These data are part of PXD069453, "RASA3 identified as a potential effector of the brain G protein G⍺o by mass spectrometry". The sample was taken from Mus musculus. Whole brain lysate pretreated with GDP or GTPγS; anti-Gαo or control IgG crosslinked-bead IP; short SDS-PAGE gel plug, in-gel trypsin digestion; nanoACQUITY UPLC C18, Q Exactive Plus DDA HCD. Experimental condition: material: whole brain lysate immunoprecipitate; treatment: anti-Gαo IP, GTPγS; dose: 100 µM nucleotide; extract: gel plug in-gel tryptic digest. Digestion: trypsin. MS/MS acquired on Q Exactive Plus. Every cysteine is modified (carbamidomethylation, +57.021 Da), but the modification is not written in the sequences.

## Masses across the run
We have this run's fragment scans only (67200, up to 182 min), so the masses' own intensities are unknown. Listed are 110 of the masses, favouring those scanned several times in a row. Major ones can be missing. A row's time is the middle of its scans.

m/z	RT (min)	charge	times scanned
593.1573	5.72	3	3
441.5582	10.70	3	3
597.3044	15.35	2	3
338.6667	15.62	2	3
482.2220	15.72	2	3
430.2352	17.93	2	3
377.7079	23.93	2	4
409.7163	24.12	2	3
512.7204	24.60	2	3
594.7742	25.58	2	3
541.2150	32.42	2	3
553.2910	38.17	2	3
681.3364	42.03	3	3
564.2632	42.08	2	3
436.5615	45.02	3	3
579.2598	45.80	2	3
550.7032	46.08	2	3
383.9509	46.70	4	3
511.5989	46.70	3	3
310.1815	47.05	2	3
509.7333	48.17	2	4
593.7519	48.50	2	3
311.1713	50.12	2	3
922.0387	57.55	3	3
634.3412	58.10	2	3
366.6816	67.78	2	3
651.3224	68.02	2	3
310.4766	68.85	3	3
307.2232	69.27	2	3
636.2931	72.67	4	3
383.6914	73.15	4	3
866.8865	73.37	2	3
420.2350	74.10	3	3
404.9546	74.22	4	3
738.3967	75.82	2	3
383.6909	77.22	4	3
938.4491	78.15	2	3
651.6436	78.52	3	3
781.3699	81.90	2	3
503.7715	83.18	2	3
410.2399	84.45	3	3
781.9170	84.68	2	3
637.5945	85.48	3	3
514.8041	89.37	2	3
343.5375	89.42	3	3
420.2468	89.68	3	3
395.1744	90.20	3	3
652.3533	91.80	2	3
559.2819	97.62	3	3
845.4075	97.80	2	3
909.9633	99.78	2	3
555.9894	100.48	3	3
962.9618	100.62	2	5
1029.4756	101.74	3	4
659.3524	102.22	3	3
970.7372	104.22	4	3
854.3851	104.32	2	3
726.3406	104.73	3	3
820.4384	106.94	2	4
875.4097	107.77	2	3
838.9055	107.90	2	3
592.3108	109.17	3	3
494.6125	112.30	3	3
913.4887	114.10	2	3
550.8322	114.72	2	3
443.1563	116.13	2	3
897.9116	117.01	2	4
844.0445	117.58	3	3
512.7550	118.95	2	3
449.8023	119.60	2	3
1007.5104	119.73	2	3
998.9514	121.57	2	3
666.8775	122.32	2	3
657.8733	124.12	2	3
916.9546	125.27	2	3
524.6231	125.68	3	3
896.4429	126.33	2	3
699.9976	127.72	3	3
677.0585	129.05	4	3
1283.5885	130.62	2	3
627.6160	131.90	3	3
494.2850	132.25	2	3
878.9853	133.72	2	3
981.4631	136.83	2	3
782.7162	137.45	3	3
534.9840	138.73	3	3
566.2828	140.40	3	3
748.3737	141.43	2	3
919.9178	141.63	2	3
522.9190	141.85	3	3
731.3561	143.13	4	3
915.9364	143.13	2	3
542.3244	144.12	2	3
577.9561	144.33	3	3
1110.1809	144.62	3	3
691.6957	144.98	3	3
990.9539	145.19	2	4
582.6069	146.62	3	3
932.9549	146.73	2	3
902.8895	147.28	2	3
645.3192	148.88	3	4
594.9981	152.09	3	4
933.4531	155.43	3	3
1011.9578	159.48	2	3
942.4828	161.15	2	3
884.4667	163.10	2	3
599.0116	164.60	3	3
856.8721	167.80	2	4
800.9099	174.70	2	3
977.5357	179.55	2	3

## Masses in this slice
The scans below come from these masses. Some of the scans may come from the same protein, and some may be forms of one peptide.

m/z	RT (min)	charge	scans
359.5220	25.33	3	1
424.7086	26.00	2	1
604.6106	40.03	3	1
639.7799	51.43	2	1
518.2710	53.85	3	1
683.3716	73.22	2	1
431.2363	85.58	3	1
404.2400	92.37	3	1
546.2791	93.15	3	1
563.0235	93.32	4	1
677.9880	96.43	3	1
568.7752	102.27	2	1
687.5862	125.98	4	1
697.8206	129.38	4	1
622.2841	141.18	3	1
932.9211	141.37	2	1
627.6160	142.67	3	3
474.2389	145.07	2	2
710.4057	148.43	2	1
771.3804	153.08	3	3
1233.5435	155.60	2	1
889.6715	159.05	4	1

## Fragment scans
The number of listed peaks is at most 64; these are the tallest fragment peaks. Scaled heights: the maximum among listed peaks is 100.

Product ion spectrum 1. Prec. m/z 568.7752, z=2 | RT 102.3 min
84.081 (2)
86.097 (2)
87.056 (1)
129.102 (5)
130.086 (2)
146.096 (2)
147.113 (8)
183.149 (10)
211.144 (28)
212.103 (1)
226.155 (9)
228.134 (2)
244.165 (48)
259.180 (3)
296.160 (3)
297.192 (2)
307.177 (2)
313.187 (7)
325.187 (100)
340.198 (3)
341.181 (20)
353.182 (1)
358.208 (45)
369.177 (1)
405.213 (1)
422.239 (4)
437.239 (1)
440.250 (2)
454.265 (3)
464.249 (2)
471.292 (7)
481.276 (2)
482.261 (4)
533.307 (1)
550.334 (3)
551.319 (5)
Shortlist:
  [Delta:H(2)C(2)]-LFDSICNNK (unlikely)
From: Guanine nucleotide-binding protein G(o) subunit alpha (Gnao1, P18872) (or a close relative), if the peptide is right
Peak assignments: 84.081 -> immonium K-17, 86.097 -> immonium L/I, 87.056 -> immonium N, 129.102 -> y1-18, 130.086 -> y1-17, 147.113 -> y1, 259.180 -> a2

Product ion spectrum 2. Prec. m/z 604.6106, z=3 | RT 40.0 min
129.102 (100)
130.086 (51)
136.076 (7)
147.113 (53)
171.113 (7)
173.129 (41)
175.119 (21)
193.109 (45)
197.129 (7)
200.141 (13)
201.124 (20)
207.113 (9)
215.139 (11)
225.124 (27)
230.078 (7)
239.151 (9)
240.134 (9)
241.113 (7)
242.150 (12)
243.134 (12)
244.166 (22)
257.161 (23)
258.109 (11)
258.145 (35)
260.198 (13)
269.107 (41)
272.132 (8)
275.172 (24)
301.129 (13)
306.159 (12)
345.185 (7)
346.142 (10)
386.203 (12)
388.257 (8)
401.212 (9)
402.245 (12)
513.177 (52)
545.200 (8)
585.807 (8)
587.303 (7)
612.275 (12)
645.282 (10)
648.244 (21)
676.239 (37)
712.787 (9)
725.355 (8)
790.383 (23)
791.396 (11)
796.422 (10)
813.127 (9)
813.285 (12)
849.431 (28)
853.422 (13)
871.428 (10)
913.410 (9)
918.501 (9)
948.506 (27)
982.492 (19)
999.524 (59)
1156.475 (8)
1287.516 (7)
Shortlist:
  HMEDYHPDRQDIQK (confident)
From: Rho guanine nucleotide exchange factor 7 (Arhgef7, Q9ES28)
Peak assignments: 129.102 -> y1-18, 130.086 -> y1-17, 136.076 -> immonium Y, 147.113 -> y1, 241.113 -> a2, 257.161 -> y2-18, 258.145 -> y2-17, 269.107 -> b2, 275.172 -> y2, 388.257 -> y3, 513.177 -> b4, 545.200 -> internal EDYH, 612.275 -> internal PDRQD, 648.244 -> a5, 676.239 -> b5, 712.787 -> b11(2+), 725.355 -> internal PDRQDI, 982.492 -> y8-17, 999.524 -> y8

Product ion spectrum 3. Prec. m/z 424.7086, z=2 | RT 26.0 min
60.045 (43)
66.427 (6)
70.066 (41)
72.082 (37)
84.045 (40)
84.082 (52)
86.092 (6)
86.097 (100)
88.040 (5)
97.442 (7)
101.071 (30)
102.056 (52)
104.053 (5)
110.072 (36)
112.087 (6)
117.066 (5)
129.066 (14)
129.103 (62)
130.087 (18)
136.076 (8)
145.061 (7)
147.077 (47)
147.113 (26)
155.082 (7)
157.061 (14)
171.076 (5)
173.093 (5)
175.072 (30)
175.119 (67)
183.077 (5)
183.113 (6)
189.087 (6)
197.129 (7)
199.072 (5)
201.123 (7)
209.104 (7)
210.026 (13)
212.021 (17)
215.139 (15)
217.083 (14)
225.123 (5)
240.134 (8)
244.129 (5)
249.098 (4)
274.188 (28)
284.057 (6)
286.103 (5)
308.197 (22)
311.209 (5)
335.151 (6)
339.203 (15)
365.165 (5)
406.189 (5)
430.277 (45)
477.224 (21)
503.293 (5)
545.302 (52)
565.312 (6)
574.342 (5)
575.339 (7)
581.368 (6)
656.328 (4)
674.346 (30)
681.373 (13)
Shortlist:
  SSEDGVVR (confident)
From: E3 ubiquitin-protein ligase Praja-2 (Pja2, Q80U04)
Peak assignments: 60.045 -> a1, 72.082 -> immonium V, 84.045 -> immonium E-18, 88.040 -> immonium D, 102.056 -> immonium E, 112.087 -> immonium R-17, 147.077 -> a2, 157.061 -> b2-18, 175.072 -> b2, 175.119 -> y1, 274.188 -> y2, 286.103 -> b3-18, 430.277 -> y4, 545.302 -> y5, 674.346 -> y6

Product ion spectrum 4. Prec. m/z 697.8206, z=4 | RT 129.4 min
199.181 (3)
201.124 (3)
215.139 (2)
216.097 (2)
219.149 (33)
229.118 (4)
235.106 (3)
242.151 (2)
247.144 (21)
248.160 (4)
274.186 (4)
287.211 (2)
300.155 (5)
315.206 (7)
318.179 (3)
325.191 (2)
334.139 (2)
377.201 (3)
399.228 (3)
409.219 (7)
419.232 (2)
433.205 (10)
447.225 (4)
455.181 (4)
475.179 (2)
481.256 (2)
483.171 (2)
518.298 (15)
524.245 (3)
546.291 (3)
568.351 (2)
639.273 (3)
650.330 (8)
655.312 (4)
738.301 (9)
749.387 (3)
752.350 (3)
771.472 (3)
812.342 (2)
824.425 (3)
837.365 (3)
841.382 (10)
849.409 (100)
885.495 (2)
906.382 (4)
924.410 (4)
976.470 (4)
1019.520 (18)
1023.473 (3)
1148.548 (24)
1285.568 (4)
Shortlist:
  CANHPSAVSVLTEHSEDLGEFMETK (probable)
From: Rho guanine nucleotide exchange factor 7 (Arhgef7, Q9ES28)
Peak assignments: 248.160 -> y2, 334.139 -> b6(2+), 377.201 -> y3, 455.181 -> a4, 483.171 -> b4, 655.312 -> y5, 738.301 -> b7, 752.350 -> b14(2+), 837.365 -> b8, 841.382 -> y7, 906.382 -> b9-18, 924.410 -> b9, 976.470 -> y17(2+), 1023.473 -> b10, 1285.568 -> y11

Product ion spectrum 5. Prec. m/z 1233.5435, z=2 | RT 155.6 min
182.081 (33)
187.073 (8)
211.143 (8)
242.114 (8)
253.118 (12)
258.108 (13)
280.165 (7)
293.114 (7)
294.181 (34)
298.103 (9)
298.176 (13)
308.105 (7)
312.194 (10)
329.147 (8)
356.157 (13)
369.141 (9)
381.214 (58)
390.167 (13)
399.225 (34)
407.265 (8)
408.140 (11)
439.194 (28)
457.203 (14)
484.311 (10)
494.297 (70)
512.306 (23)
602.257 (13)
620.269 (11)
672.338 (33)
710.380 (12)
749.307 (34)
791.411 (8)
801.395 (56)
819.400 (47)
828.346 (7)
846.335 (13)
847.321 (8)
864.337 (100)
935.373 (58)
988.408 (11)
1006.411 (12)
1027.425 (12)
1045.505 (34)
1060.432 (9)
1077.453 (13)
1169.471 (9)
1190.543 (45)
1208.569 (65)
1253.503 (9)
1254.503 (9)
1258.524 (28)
Shortlist:
  SPLTICFPEYPGSNTYEDAAAY (probable)
From: Guanine nucleotide-binding protein G(o) subunit alpha (Gnao1, P18872)
Peak assignments: 182.081 -> y1, 187.073 -> internal DA, 211.143 -> internal PL, 242.114 -> internal PGS, 253.118 -> y2, 258.108 -> internal DAA, 280.165 -> b3-18, 293.114 -> internal EY, 294.181 -> internal PLT-18, 298.176 -> b3, 308.105 -> internal CF, 312.194 -> internal PLT, 329.147 -> internal DAAA, 356.157 -> internal PGSN, 381.214 -> b4-18, 390.167 -> internal PEY, 399.225 -> b4, 408.140 -> internal YED, 457.203 -> internal PGSNT, 484.311 -> a5, 494.297 -> b5-18, 512.306 -> b5, 620.269 -> internal PGSNTY, 672.338 -> b6, 791.411 -> a7, 801.395 -> b7-18, 819.400 -> b7, 1045.505 -> b9, 1190.543 -> b10-18, 1208.569 -> b10, 1258.524 -> y12

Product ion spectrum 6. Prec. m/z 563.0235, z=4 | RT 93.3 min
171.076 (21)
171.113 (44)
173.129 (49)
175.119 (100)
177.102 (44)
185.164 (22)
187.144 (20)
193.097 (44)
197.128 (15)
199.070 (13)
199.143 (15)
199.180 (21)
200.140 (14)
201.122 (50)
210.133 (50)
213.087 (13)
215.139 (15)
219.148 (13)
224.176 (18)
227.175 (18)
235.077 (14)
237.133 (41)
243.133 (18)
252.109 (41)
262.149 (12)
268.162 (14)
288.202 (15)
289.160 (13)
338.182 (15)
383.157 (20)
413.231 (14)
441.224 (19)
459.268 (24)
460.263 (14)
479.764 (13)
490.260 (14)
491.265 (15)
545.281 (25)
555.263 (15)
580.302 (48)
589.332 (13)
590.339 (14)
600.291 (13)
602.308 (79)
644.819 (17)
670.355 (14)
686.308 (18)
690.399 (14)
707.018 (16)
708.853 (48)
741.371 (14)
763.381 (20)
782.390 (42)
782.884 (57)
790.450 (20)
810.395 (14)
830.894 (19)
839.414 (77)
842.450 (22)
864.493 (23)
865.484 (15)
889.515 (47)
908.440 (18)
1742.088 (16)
Shortlist:
  MGFVHNFQESNSLRPVACR (probable)
From: RAS guanyl-releasing protein 2 (Rasgrp2, Q9QUG9)
Peak assignments: 175.119 -> y1, 441.224 -> internal GFVH, 479.764 -> y8(2+), 580.302 -> y10(2+), 602.308 -> y5, 644.819 -> y11(2+), 686.308 -> b6, 708.853 -> y12(2+), 782.390 -> y13(2+), 830.894 -> y14-17(2+), 839.414 -> y14(2+)

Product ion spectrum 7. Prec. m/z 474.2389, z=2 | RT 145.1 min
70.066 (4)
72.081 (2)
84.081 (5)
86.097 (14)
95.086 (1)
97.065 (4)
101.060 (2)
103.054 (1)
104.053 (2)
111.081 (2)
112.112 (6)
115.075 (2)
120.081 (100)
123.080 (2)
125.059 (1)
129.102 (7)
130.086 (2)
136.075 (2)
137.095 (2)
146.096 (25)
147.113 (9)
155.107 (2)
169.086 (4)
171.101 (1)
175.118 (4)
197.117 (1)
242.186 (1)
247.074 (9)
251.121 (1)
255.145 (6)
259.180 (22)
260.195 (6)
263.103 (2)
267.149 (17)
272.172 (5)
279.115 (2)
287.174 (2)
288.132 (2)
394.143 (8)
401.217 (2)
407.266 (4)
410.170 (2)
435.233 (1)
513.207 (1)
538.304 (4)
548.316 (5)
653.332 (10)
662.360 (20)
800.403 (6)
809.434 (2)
Shortlist:
  FFDMFLK (confident)
From: Ryanodine receptor 2 (Ryr2, E9Q401) (or a close relative)
Peak assignments: 84.081 -> immonium K-17, 86.097 -> immonium L/I, 104.053 -> immonium M, 120.081 -> immonium F, 129.102 -> y1-18, 130.086 -> y1-17, 147.113 -> y1, 242.186 -> y2-18, 247.074 -> internal DM, 251.121 -> internal MF-28, 260.195 -> y2, 263.103 -> internal FD, 267.149 -> a2, 279.115 -> internal MF, 394.143 -> internal FDM, 407.266 -> y3, 410.170 -> b3, 538.304 -> y4, 653.332 -> y5, 800.403 -> y6

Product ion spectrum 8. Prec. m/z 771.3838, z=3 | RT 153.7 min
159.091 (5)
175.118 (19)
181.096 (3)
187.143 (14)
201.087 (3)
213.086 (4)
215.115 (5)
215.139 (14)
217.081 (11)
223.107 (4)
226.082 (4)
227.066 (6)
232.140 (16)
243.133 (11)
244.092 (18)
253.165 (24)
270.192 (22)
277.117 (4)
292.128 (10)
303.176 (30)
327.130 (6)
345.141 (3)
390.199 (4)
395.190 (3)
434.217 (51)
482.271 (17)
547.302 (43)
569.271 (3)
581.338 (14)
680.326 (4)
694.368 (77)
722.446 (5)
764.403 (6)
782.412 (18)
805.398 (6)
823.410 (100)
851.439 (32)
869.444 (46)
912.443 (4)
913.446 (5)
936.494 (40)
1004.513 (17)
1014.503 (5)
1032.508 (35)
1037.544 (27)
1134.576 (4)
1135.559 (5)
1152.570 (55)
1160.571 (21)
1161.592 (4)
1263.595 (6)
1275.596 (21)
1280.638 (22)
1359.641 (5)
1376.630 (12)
Shortlist:
  LRPDVNSSYQDTLEFLMAGR (confident)
From: FERM, ARHGEF and pleckstrin domain-containing protein 1 (Farp1, F8VPU2)
Peak assignments: 175.118 -> y1, 187.143 -> internal TL-28, 213.086 -> internal PD, 215.115 -> y2-17, 215.139 -> internal TL, 217.081 -> internal DT, 232.140 -> y2, 243.133 -> internal LE, 244.092 -> internal QD, 253.165 -> b2-17, 270.192 -> b2, 277.117 -> internal EF, 292.128 -> internal YQ, 303.176 -> y3, 327.130 -> internal QDT-18, 345.141 -> internal QDT, 390.199 -> internal LEF, 434.217 -> y4, 482.271 -> b4, 547.302 -> y5, 581.338 -> b5, 694.368 -> y6, 764.403 -> b7-18, 782.412 -> b7, 805.398 -> y7-18, 823.410 -> y7, 851.439 -> b8-18, 869.444 -> b8, 936.494 -> y8, 1004.513 -> a9, 1014.503 -> b9-18, 1032.508 -> b9, 1037.544 -> y9, 1152.570 -> y10, 1160.571 -> b10, 1263.595 -> y11-17, 1275.596 -> b11, 1280.638 -> y11, 1376.630 -> b12

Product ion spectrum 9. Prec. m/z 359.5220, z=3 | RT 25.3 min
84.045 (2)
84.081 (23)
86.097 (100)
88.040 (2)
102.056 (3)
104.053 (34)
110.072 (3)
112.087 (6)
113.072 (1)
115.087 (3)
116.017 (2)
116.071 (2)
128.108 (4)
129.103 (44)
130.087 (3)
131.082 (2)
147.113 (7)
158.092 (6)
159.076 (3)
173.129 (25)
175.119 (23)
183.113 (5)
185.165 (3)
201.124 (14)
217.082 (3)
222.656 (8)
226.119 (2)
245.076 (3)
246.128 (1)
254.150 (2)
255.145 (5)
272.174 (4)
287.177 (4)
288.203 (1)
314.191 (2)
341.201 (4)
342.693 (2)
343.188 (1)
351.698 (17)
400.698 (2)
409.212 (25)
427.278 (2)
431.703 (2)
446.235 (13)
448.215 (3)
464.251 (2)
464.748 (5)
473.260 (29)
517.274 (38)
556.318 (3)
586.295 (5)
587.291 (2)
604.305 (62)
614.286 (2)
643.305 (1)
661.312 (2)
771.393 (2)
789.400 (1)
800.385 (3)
Shortlist:
  MKDEELRR (confident)
From: Septin-5 (Septin5, Q9Z2Q6)
Peak assignments: 84.045 -> immonium E-18, 84.081 -> immonium K-17, 86.097 -> immonium L/I, 88.040 -> immonium D, 102.056 -> immonium E, 104.053 -> immonium M, 112.087 -> immonium R-17, 158.092 -> y1-17, 175.119 -> y1, 217.082 -> internal DE-28, 222.656 -> y3(2+), 245.076 -> internal DE, 287.177 -> y4(2+), 314.191 -> y2-17, 342.693 -> y5-18(2+), 343.188 -> y5-17(2+), 351.698 -> y5(2+), 400.698 -> y6-17(2+), 409.212 -> y6(2+), 427.278 -> y3-17, 464.251 -> y7-18(2+), 464.748 -> y7-17(2+), 473.260 -> y7(2+), 556.318 -> y4-17, 800.385 -> y6-17

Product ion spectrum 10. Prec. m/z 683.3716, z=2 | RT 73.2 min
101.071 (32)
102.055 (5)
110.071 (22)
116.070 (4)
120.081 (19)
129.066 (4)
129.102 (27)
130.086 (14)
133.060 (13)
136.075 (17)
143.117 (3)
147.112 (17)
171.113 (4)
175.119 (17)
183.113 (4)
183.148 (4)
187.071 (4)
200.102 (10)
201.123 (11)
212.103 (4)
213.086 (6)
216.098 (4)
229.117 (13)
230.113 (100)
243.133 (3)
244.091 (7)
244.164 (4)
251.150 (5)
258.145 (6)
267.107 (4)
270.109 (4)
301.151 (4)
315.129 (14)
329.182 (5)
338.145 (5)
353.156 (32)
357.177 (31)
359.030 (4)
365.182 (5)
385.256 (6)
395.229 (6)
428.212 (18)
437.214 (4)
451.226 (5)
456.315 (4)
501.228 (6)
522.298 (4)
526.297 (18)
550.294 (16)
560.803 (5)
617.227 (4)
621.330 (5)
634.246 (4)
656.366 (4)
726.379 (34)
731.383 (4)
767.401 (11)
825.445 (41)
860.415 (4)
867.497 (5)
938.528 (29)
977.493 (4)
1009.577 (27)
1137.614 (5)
Shortlist:
  LDQALVAEHIEK (confident)
From: RAS guanyl-releasing protein 2 (Rasgrp2, Q9QUG9)
Peak assignments: 101.071 -> immonium Q, 102.055 -> immonium E, 110.071 -> immonium H, 129.102 -> y1-18, 130.086 -> y1-17, 147.112 -> y1, 201.123 -> a2, 229.117 -> b2, 258.145 -> y2-18, 315.129 -> internal DQA, 329.182 -> a3, 338.145 -> internal AEH, 357.177 -> b3, 428.212 -> b4, 437.214 -> internal VAEH, 451.226 -> internal AEHI, 526.297 -> y4, 560.803 -> y10-17(2+), 726.379 -> y6, 825.445 -> y7, 938.528 -> y8, 977.493 -> b9, 1009.577 -> y9, 1137.614 -> y10

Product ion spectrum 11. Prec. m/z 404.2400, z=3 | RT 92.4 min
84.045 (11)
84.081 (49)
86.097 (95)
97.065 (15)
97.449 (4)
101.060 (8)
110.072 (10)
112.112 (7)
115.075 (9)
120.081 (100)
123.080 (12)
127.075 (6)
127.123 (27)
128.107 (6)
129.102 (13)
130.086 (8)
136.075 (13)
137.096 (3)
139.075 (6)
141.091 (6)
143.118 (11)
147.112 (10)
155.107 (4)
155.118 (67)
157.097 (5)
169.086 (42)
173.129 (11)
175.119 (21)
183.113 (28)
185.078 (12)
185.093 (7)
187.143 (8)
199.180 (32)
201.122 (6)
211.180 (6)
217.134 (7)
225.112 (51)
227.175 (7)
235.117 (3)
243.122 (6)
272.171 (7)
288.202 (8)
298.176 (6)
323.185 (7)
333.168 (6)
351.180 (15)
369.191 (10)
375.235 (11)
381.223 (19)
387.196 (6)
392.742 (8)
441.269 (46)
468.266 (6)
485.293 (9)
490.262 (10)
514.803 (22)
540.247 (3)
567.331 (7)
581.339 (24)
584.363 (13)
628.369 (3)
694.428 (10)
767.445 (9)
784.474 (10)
Shortlist: no peptide assigned

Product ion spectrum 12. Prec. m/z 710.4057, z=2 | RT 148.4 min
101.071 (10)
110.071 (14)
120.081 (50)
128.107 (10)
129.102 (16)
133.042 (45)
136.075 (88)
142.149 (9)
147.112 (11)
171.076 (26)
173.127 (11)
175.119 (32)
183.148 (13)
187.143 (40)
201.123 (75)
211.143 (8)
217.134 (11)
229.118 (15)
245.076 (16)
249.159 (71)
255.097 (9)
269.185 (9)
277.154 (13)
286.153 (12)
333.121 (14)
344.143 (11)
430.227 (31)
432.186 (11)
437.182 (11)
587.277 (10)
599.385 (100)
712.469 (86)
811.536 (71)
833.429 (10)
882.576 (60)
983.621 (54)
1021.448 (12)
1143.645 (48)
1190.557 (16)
Shortlist:
  YLCTAVLPLLTR (confident)
From: Ryanodine receptor 2 (Ryr2, E9Q401)
Peak assignments: 133.042 -> immonium C(cam), 136.075 -> immonium Y, 175.119 -> y1, 183.148 -> internal LP-28, 211.143 -> internal LP, 249.159 -> a2, 277.154 -> b2, 333.121 -> internal CTA, 432.186 -> internal CTAV, 437.182 -> b3, 599.385 -> y5, 712.469 -> y6, 811.536 -> y7, 882.576 -> y8, 983.621 -> y9, 1143.645 -> y10

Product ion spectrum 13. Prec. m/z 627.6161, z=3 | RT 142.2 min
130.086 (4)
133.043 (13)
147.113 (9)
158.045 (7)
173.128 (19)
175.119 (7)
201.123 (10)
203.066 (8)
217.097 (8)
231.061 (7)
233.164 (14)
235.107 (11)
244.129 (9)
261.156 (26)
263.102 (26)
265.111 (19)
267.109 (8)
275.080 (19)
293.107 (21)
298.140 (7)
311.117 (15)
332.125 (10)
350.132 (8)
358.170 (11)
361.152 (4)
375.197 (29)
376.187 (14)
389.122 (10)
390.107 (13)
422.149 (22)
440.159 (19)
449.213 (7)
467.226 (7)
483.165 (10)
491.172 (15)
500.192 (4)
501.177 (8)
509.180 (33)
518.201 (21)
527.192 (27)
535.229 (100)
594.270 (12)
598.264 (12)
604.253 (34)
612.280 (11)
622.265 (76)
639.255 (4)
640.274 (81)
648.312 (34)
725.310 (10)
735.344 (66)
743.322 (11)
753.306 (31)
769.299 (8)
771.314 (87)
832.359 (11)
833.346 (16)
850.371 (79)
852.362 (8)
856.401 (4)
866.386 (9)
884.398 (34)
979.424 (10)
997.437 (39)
Shortlist:
  [Acetyl]-MHESLMLFDSICNNK (probable)
From: Guanine nucleotide-binding protein G(o) subunit alpha (Gnao1, P18872)
Peak assignments: 130.086 -> y1-17, 133.043 -> immonium C(cam), 147.113 -> y1, 173.128 -> internal SL-28, 201.123 -> internal SL, 203.066 -> internal DS, 235.107 -> internal FD-28, 244.129 -> y2-17, 261.156 -> y2, 263.102 -> internal FD, 267.109 -> internal HE, 275.080 -> internal CN, 293.107 -> b2-18, 311.117 -> b2, 332.125 -> internal FDS-18, 350.132 -> internal FDS, 358.170 -> y3-17, 361.152 -> internal SIC, 375.197 -> y3, 376.187 -> internal LFD, 389.122 -> internal CNN, 422.149 -> b3-18, 440.159 -> b3, 467.226 -> internal HESL, 509.180 -> b4-18, 518.201 -> y4-17, 527.192 -> b4, 535.229 -> y4, 612.280 -> y10-18(2+), 622.265 -> b5-18, 640.274 -> b5, 648.312 -> y5, 735.344 -> y6, 743.322 -> a6, 753.306 -> b6-18, 771.314 -> b6, 832.359 -> y7-18, 833.346 -> y7-17, 850.371 -> y7, 856.401 -> a7, 866.386 -> b7-18, 884.398 -> b7, 979.424 -> y8-18, 997.437 -> y8

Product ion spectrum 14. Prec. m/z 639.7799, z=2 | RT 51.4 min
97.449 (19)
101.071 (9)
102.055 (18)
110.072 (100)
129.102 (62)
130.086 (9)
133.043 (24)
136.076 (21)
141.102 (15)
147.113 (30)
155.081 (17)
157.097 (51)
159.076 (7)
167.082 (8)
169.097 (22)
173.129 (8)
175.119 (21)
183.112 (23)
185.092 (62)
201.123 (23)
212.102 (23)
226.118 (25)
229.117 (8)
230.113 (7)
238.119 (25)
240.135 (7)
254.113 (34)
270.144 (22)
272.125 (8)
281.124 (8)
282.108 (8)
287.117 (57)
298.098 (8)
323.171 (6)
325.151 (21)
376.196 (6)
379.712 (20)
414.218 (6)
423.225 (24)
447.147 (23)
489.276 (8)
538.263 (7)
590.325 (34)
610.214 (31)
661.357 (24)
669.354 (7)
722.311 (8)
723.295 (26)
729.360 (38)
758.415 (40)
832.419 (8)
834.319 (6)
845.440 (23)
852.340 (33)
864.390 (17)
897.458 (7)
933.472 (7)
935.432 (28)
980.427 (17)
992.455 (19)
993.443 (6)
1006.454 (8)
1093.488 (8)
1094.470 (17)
Shortlist:
  SPNKEIYCHM (probable)
From: Guanine nucleotide-binding protein G(o) subunit alpha (Gnao1, P18872)
Peak assignments: 102.055 -> immonium E, 110.072 -> immonium H, 133.043 -> immonium C(cam), 136.076 -> immonium Y, 157.097 -> a2, 167.082 -> b2-18, 185.092 -> b2, 281.124 -> b3-18, 282.108 -> b3-17, 287.117 -> y2, 447.147 -> y3, 538.263 -> b5-18, 610.214 -> y4, 669.354 -> b6, 723.295 -> y5, 832.419 -> b7, 834.319 -> y6-18, 852.340 -> y6, 980.427 -> y7, 992.455 -> b8, 1094.470 -> y8

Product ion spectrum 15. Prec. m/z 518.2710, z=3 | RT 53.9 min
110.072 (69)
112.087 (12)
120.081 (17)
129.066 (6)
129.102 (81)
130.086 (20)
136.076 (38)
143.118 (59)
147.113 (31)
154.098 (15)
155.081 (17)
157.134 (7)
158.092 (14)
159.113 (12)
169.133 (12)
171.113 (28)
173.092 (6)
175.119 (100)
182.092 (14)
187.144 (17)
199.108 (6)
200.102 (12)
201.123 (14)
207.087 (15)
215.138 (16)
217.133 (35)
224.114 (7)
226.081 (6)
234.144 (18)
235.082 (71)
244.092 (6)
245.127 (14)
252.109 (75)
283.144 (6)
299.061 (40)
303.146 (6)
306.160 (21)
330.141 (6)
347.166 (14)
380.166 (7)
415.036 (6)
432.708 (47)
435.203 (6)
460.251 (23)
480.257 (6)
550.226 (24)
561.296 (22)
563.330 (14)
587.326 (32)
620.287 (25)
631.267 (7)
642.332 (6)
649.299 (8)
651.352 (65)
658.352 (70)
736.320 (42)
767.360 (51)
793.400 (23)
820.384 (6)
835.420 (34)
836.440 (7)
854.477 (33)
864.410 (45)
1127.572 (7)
Shortlist:
  NHQYRPVPTLGDR (confident)
From: a variant or close relative of Neuronal membrane glycoprotein M6-b (Gpm6b, P35803)
Peak assignments: 110.072 -> immonium H, 112.087 -> immonium R-17, 136.076 -> immonium Y, 143.118 -> internal LG-28, 158.092 -> y1-17, 171.113 -> internal LG, 175.119 -> y1, 187.144 -> internal TL-28, 199.108 -> internal PT, 215.138 -> internal TL, 224.114 -> a2, 235.082 -> b2-17, 252.109 -> b2, 330.141 -> y3-17, 347.166 -> y3, 380.166 -> b3, 460.251 -> y4, 480.257 -> y12(3+), 561.296 -> y5, 587.326 -> y10(2+), 651.352 -> y11(2+), 658.352 -> y6, 854.477 -> y8

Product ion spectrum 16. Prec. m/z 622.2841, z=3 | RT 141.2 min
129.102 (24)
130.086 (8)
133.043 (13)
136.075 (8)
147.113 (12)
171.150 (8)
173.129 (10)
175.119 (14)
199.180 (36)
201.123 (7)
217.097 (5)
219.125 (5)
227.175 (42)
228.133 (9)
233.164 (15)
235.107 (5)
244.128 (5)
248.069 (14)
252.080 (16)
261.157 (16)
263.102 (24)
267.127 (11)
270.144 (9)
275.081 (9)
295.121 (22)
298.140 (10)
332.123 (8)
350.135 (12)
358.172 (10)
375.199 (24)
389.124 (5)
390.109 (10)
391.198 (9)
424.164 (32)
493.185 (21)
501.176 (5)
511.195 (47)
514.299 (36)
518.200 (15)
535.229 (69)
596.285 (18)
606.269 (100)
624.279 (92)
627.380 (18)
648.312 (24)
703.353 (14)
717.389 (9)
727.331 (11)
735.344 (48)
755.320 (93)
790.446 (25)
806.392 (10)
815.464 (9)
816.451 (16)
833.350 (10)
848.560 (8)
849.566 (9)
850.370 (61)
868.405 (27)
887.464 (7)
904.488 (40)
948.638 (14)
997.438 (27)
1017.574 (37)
Relative to scan 13, the neutral mass is about 16.00 Da lighter. Shared peaks include that scan's y1, y2, y3, y4, y5, y6, y7 and y8. Shifted by that mass: scan 13's b2 to 295.121, b3 to 424.164, b4 to 511.195, b5 to 624.279, b6 to 755.320.
Shortlist:
  [Delta:H(2)C(2)]-MHESLMLFDSICNNK (probable)
From: Guanine nucleotide-binding protein G(o) subunit alpha (Gnao1, P18872)
Peak assignments: 129.102 -> y1-18, 130.086 -> y1-17, 133.043 -> immonium C(cam), 147.113 -> y1, 173.129 -> internal SL-28, 201.123 -> internal SL, 235.107 -> internal FD-28, 244.128 -> y2-17, 261.157 -> y2, 263.102 -> internal FD, 267.127 -> a2, 275.081 -> internal CN, 295.121 -> b2, 332.123 -> internal FDS-18, 350.135 -> internal FDS, 358.172 -> y3-17, 375.199 -> y3, 389.124 -> internal CNN, 424.164 -> b3, 493.185 -> b4-18, 511.195 -> b4, 518.200 -> y4-17, 535.229 -> y4, 596.285 -> a5, 606.269 -> b5-18, 624.279 -> b5, 648.312 -> y5, 735.344 -> y6, 755.320 -> b6, 833.350 -> y7-17, 850.370 -> y7, 868.405 -> b7, 997.438 -> y8

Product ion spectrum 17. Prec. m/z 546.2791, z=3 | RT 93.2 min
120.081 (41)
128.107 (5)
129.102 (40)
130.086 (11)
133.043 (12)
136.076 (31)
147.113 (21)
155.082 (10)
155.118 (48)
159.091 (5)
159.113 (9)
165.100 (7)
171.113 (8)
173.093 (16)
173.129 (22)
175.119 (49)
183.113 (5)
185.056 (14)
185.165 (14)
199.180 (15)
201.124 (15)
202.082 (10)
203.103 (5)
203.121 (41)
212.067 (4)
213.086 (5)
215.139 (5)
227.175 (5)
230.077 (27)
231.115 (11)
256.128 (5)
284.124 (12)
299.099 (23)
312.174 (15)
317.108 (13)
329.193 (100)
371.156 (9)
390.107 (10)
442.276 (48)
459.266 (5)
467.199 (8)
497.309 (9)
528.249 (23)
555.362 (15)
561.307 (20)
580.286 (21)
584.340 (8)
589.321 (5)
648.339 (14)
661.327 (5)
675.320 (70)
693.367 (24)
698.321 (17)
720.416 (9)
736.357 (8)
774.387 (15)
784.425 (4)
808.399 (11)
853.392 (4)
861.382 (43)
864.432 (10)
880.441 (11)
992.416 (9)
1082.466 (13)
Shortlist:
  SNQHLICDNLLPGR (confident)
From: Ryanodine receptor 2 (Ryr2, E9Q401)
Peak assignments: 133.043 -> immonium C(cam), 165.100 -> y3(2+), 175.119 -> y1, 185.056 -> b2-17, 202.082 -> b2, 329.193 -> y3, 390.107 -> internal CDN, 442.276 -> y4, 467.199 -> b4, 555.362 -> y5, 580.286 -> b5, 693.367 -> b6, 784.425 -> y7, 853.392 -> b7, 1082.466 -> b9

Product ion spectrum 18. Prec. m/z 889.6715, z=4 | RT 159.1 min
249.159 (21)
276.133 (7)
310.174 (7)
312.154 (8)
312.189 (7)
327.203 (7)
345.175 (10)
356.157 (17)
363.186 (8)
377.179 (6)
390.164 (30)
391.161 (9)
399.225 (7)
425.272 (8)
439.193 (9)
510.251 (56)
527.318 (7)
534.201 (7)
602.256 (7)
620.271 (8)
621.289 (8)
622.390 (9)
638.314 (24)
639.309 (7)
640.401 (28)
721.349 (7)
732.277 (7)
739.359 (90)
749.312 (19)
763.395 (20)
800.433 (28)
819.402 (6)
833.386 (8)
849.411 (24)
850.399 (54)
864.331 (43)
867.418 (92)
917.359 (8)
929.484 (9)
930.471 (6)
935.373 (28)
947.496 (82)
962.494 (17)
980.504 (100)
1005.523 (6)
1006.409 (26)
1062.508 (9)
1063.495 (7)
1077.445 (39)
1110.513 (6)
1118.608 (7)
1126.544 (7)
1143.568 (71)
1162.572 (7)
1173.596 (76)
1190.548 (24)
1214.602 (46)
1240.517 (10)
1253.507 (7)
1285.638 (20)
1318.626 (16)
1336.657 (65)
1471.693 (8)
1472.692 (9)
Shortlist:
  KSPLTICFPEYPGSNTYEDAAAYIQTQFESK (confident)
From: Guanine nucleotide-binding protein G(o) subunit alpha (Gnao1, P18872)
Peak assignments: 276.133 -> internal QF, 312.189 -> b6-17(2+), 345.175 -> y3-18, 356.157 -> internal PGSN, 363.186 -> y3, 377.179 -> internal TQF, 390.164 -> internal PEY, 399.225 -> internal SPLT, 425.272 -> internal PLTI, 510.251 -> y4, 527.318 -> b5, 534.201 -> internal CFPE, 621.289 -> y5-17, 622.390 -> b6-18, 638.314 -> y5, 640.401 -> b6, 721.349 -> y6-18, 739.359 -> y6, 800.433 -> b7, 849.411 -> y7-18, 850.399 -> y7-17, 867.418 -> y7, 929.484 -> b8-18, 930.471 -> b8-17, 947.496 -> b8, 962.494 -> y8-18, 980.504 -> y8, 1110.513 -> y20(2+), 1126.544 -> y9-17, 1143.568 -> y9, 1173.596 -> b10, 1214.602 -> y10, 1285.638 -> y11, 1336.657 -> b11, 1471.693 -> y13, 1472.692 -> y13+i

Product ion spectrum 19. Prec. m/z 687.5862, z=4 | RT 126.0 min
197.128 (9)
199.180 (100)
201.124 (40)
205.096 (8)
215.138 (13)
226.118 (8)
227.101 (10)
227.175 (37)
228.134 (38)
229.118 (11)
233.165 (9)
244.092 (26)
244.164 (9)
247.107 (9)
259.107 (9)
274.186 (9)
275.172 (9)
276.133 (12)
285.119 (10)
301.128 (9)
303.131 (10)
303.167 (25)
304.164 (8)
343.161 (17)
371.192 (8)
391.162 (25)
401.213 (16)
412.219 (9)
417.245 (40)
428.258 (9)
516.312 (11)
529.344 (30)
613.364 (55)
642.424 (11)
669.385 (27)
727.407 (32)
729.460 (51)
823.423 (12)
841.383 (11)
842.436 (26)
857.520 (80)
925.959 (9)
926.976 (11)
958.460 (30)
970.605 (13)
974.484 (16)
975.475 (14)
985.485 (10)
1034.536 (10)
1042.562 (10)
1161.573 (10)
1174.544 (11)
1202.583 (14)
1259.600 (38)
Shortlist:
  ILFQDYHSFVTHGCTVDNPVLER (probable)
From: RAS guanyl-releasing protein 2 (Rasgrp2, Q9QUG9)
Peak assignments: 199.180 -> a2, 227.175 -> b2, 304.164 -> y2, 391.162 -> internal FQD, 417.245 -> y3, 516.312 -> y4, 613.364 -> y5, 727.407 -> y6, 842.436 -> y7, 975.475 -> y17-18(2+), 1042.562 -> y9, 1202.583 -> y10, 1259.600 -> y11

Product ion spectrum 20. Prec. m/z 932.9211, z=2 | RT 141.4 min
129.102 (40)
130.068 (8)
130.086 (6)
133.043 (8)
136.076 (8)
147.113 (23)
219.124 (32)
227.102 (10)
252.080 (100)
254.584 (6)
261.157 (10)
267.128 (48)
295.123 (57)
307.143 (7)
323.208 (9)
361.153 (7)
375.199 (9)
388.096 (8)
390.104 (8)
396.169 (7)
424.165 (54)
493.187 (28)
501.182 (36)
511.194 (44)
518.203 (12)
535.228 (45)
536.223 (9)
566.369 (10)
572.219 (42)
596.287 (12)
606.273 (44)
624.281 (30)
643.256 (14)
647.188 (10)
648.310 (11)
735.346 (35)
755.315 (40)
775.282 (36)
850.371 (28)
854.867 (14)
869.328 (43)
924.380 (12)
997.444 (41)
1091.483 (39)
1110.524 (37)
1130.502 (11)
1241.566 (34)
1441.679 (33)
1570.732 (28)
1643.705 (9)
Same neutral mass as scan 16, in a different charge state and at about the same time. Shared peaks include scan 16's y1, y2, y3, y4, y5, y6, y7 and y8.
Shortlist:
  [Delta:H(2)C(2)]-MHESLMLFDSICNNK (probable)
From: Guanine nucleotide-binding protein G(o) subunit alpha (Gnao1, P18872)
Peak assignments: 129.102 -> y1-18, 130.068 -> a1, 130.086 -> y1-17, 133.043 -> immonium C(cam), 147.113 -> y1, 261.157 -> y2, 267.128 -> a2, 295.123 -> b2, 361.153 -> internal SIC, 375.199 -> y3, 396.169 -> a3, 424.165 -> b3, 493.187 -> b4-18, 511.194 -> b4, 518.203 -> y4-17, 535.228 -> y4, 596.287 -> a5, 606.273 -> b5-18, 624.281 -> b5, 648.310 -> y5, 735.346 -> y6, 755.315 -> b6, 850.371 -> y7, 997.444 -> y8, 1110.524 -> y9, 1130.502 -> b9, 1241.566 -> y10, 1441.679 -> y12, 1570.732 -> y13

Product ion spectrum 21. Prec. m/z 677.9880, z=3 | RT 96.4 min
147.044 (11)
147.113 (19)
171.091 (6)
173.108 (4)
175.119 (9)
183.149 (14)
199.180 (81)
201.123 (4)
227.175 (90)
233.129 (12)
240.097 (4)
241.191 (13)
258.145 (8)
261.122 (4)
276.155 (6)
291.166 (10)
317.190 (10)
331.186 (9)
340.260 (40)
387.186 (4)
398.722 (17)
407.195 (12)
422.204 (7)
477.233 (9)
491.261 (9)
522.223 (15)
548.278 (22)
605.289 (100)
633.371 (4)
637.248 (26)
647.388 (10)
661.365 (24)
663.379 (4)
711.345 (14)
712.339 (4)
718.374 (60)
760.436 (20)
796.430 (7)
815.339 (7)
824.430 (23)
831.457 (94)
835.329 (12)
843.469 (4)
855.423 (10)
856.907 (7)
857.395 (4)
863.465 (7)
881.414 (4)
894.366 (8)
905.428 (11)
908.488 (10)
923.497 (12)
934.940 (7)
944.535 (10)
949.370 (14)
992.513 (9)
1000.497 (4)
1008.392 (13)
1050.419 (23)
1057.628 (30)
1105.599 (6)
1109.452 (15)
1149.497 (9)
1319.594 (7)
Shortlist: not identified

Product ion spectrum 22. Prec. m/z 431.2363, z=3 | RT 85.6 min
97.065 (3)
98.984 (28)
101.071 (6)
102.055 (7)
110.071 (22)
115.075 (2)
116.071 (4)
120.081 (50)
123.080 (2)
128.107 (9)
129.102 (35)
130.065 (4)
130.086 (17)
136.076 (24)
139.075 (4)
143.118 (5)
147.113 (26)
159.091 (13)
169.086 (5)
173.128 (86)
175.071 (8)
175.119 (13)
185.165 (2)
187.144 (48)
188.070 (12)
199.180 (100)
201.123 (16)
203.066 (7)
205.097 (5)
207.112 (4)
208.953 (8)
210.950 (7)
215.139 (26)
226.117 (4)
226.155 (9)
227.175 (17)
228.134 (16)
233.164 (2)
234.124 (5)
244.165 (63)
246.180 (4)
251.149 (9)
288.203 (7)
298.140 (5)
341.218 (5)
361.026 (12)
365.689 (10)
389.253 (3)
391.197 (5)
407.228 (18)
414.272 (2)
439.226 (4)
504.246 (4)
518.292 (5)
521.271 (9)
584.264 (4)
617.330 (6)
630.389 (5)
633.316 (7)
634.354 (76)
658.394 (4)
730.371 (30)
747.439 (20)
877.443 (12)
Shortlist:
  SITLFPDENKK (confident)
From: Ryanodine receptor 2 (Ryr2, E9Q401)
Peak assignments: 102.055 -> immonium E, 120.081 -> immonium F, 129.102 -> y1-18, 130.086 -> y1-17, 147.113 -> y1, 173.128 -> a2, 201.123 -> b2, 365.689 -> y6(2+), 389.253 -> y3, 439.226 -> y7(2+), 518.292 -> y4, 584.264 -> internal PDENK, 633.316 -> y5, 730.371 -> y6, 877.443 -> y7
Apparently also in the isolation window: LILNYPK (2+), giving 227.175 -> b2, 244.165 -> y2, 407.228 -> y3, 521.271 -> y4, 634.354 -> y5, 747.439 -> y6

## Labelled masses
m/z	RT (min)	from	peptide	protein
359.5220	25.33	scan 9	MKDEELRR	Septin5
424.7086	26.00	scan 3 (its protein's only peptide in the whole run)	SSEDGVVR	Pja2 (rests on one peptide)
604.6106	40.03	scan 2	HMEDYHPDRQDIQK	Arhgef7
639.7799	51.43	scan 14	SPNKEIYCHM	Gnao1
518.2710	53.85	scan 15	NHQYRPVPTLGDR	a variant or close relative of Gpm6b
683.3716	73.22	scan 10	LDQALVAEHIEK	Rasgrp2
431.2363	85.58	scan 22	SITLFPDENKK	Ryr2
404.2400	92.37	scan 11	not assigned	-
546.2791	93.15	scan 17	SNQHLICDNLLPGR	Ryr2
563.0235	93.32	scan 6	MGFVHNFQESNSLRPVACR	Rasgrp2
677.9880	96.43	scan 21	not assigned	-
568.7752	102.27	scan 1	[Delta:H(2)C(2)]-LFDSICNNK (only a guess)	Gnao1 (or a close relative), if the peptide is right
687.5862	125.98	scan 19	ILFQDYHSFVTHGCTVDNPVLER	Rasgrp2
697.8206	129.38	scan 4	CANHPSAVSVLTEHSEDLGEFMETK	Arhgef7
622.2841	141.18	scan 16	[Delta:H(2)C(2)]-MHESLMLFDSICNNK	Gnao1
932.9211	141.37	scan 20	[Delta:H(2)C(2)]-MHESLMLFDSICNNK	Gnao1
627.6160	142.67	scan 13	[Acetyl]-MHESLMLFDSICNNK	Gnao1
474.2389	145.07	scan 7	FFDMFLK	Ryr2 (or a close relative)
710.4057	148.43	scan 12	YLCTAVLPLLTR	Ryr2
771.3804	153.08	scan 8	LRPDVNSSYQDTLEFLMAGR	Farp1
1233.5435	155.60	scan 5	SPLTICFPEYPGSNTYEDAAAY	Gnao1
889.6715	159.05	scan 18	KSPLTICFPEYPGSNTYEDAAAYIQTQFESK	Gnao1

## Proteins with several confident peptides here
- Scans 2 and 4: 2 peptides of Rho guanine nucleotide exchange factor 7 (Arhgef7, Q9ES28). These scans cover residues 344-368 and 402-415 of its 862 residues.
- Scans 5, 13, 14, 16, 18 and 20: 4 peptides of Guanine nucleotide-binding protein G(o) subunit alpha (Gnao1, P18872). These scans cover residues 244-258, 281-311 and 314-323 of its 354 residues. Scan 1 may belong here too.
- Scans 6, 10 and 19: 3 peptides of RAS guanyl-releasing protein 2 (Rasgrp2, Q9QUG9). These scans cover residues 173-195, 418-429 and 495-513 of its 608 residues.
- Scans 7, 12, 17 and 22: 4 peptides of Ryanodine receptor 2 (Ryr2, E9Q401). These scans cover residues 627-640, 1736-1746, 2518-2529 and 4015-4021 of its 4966 residues. 1 of the peptides could also come from a close relative.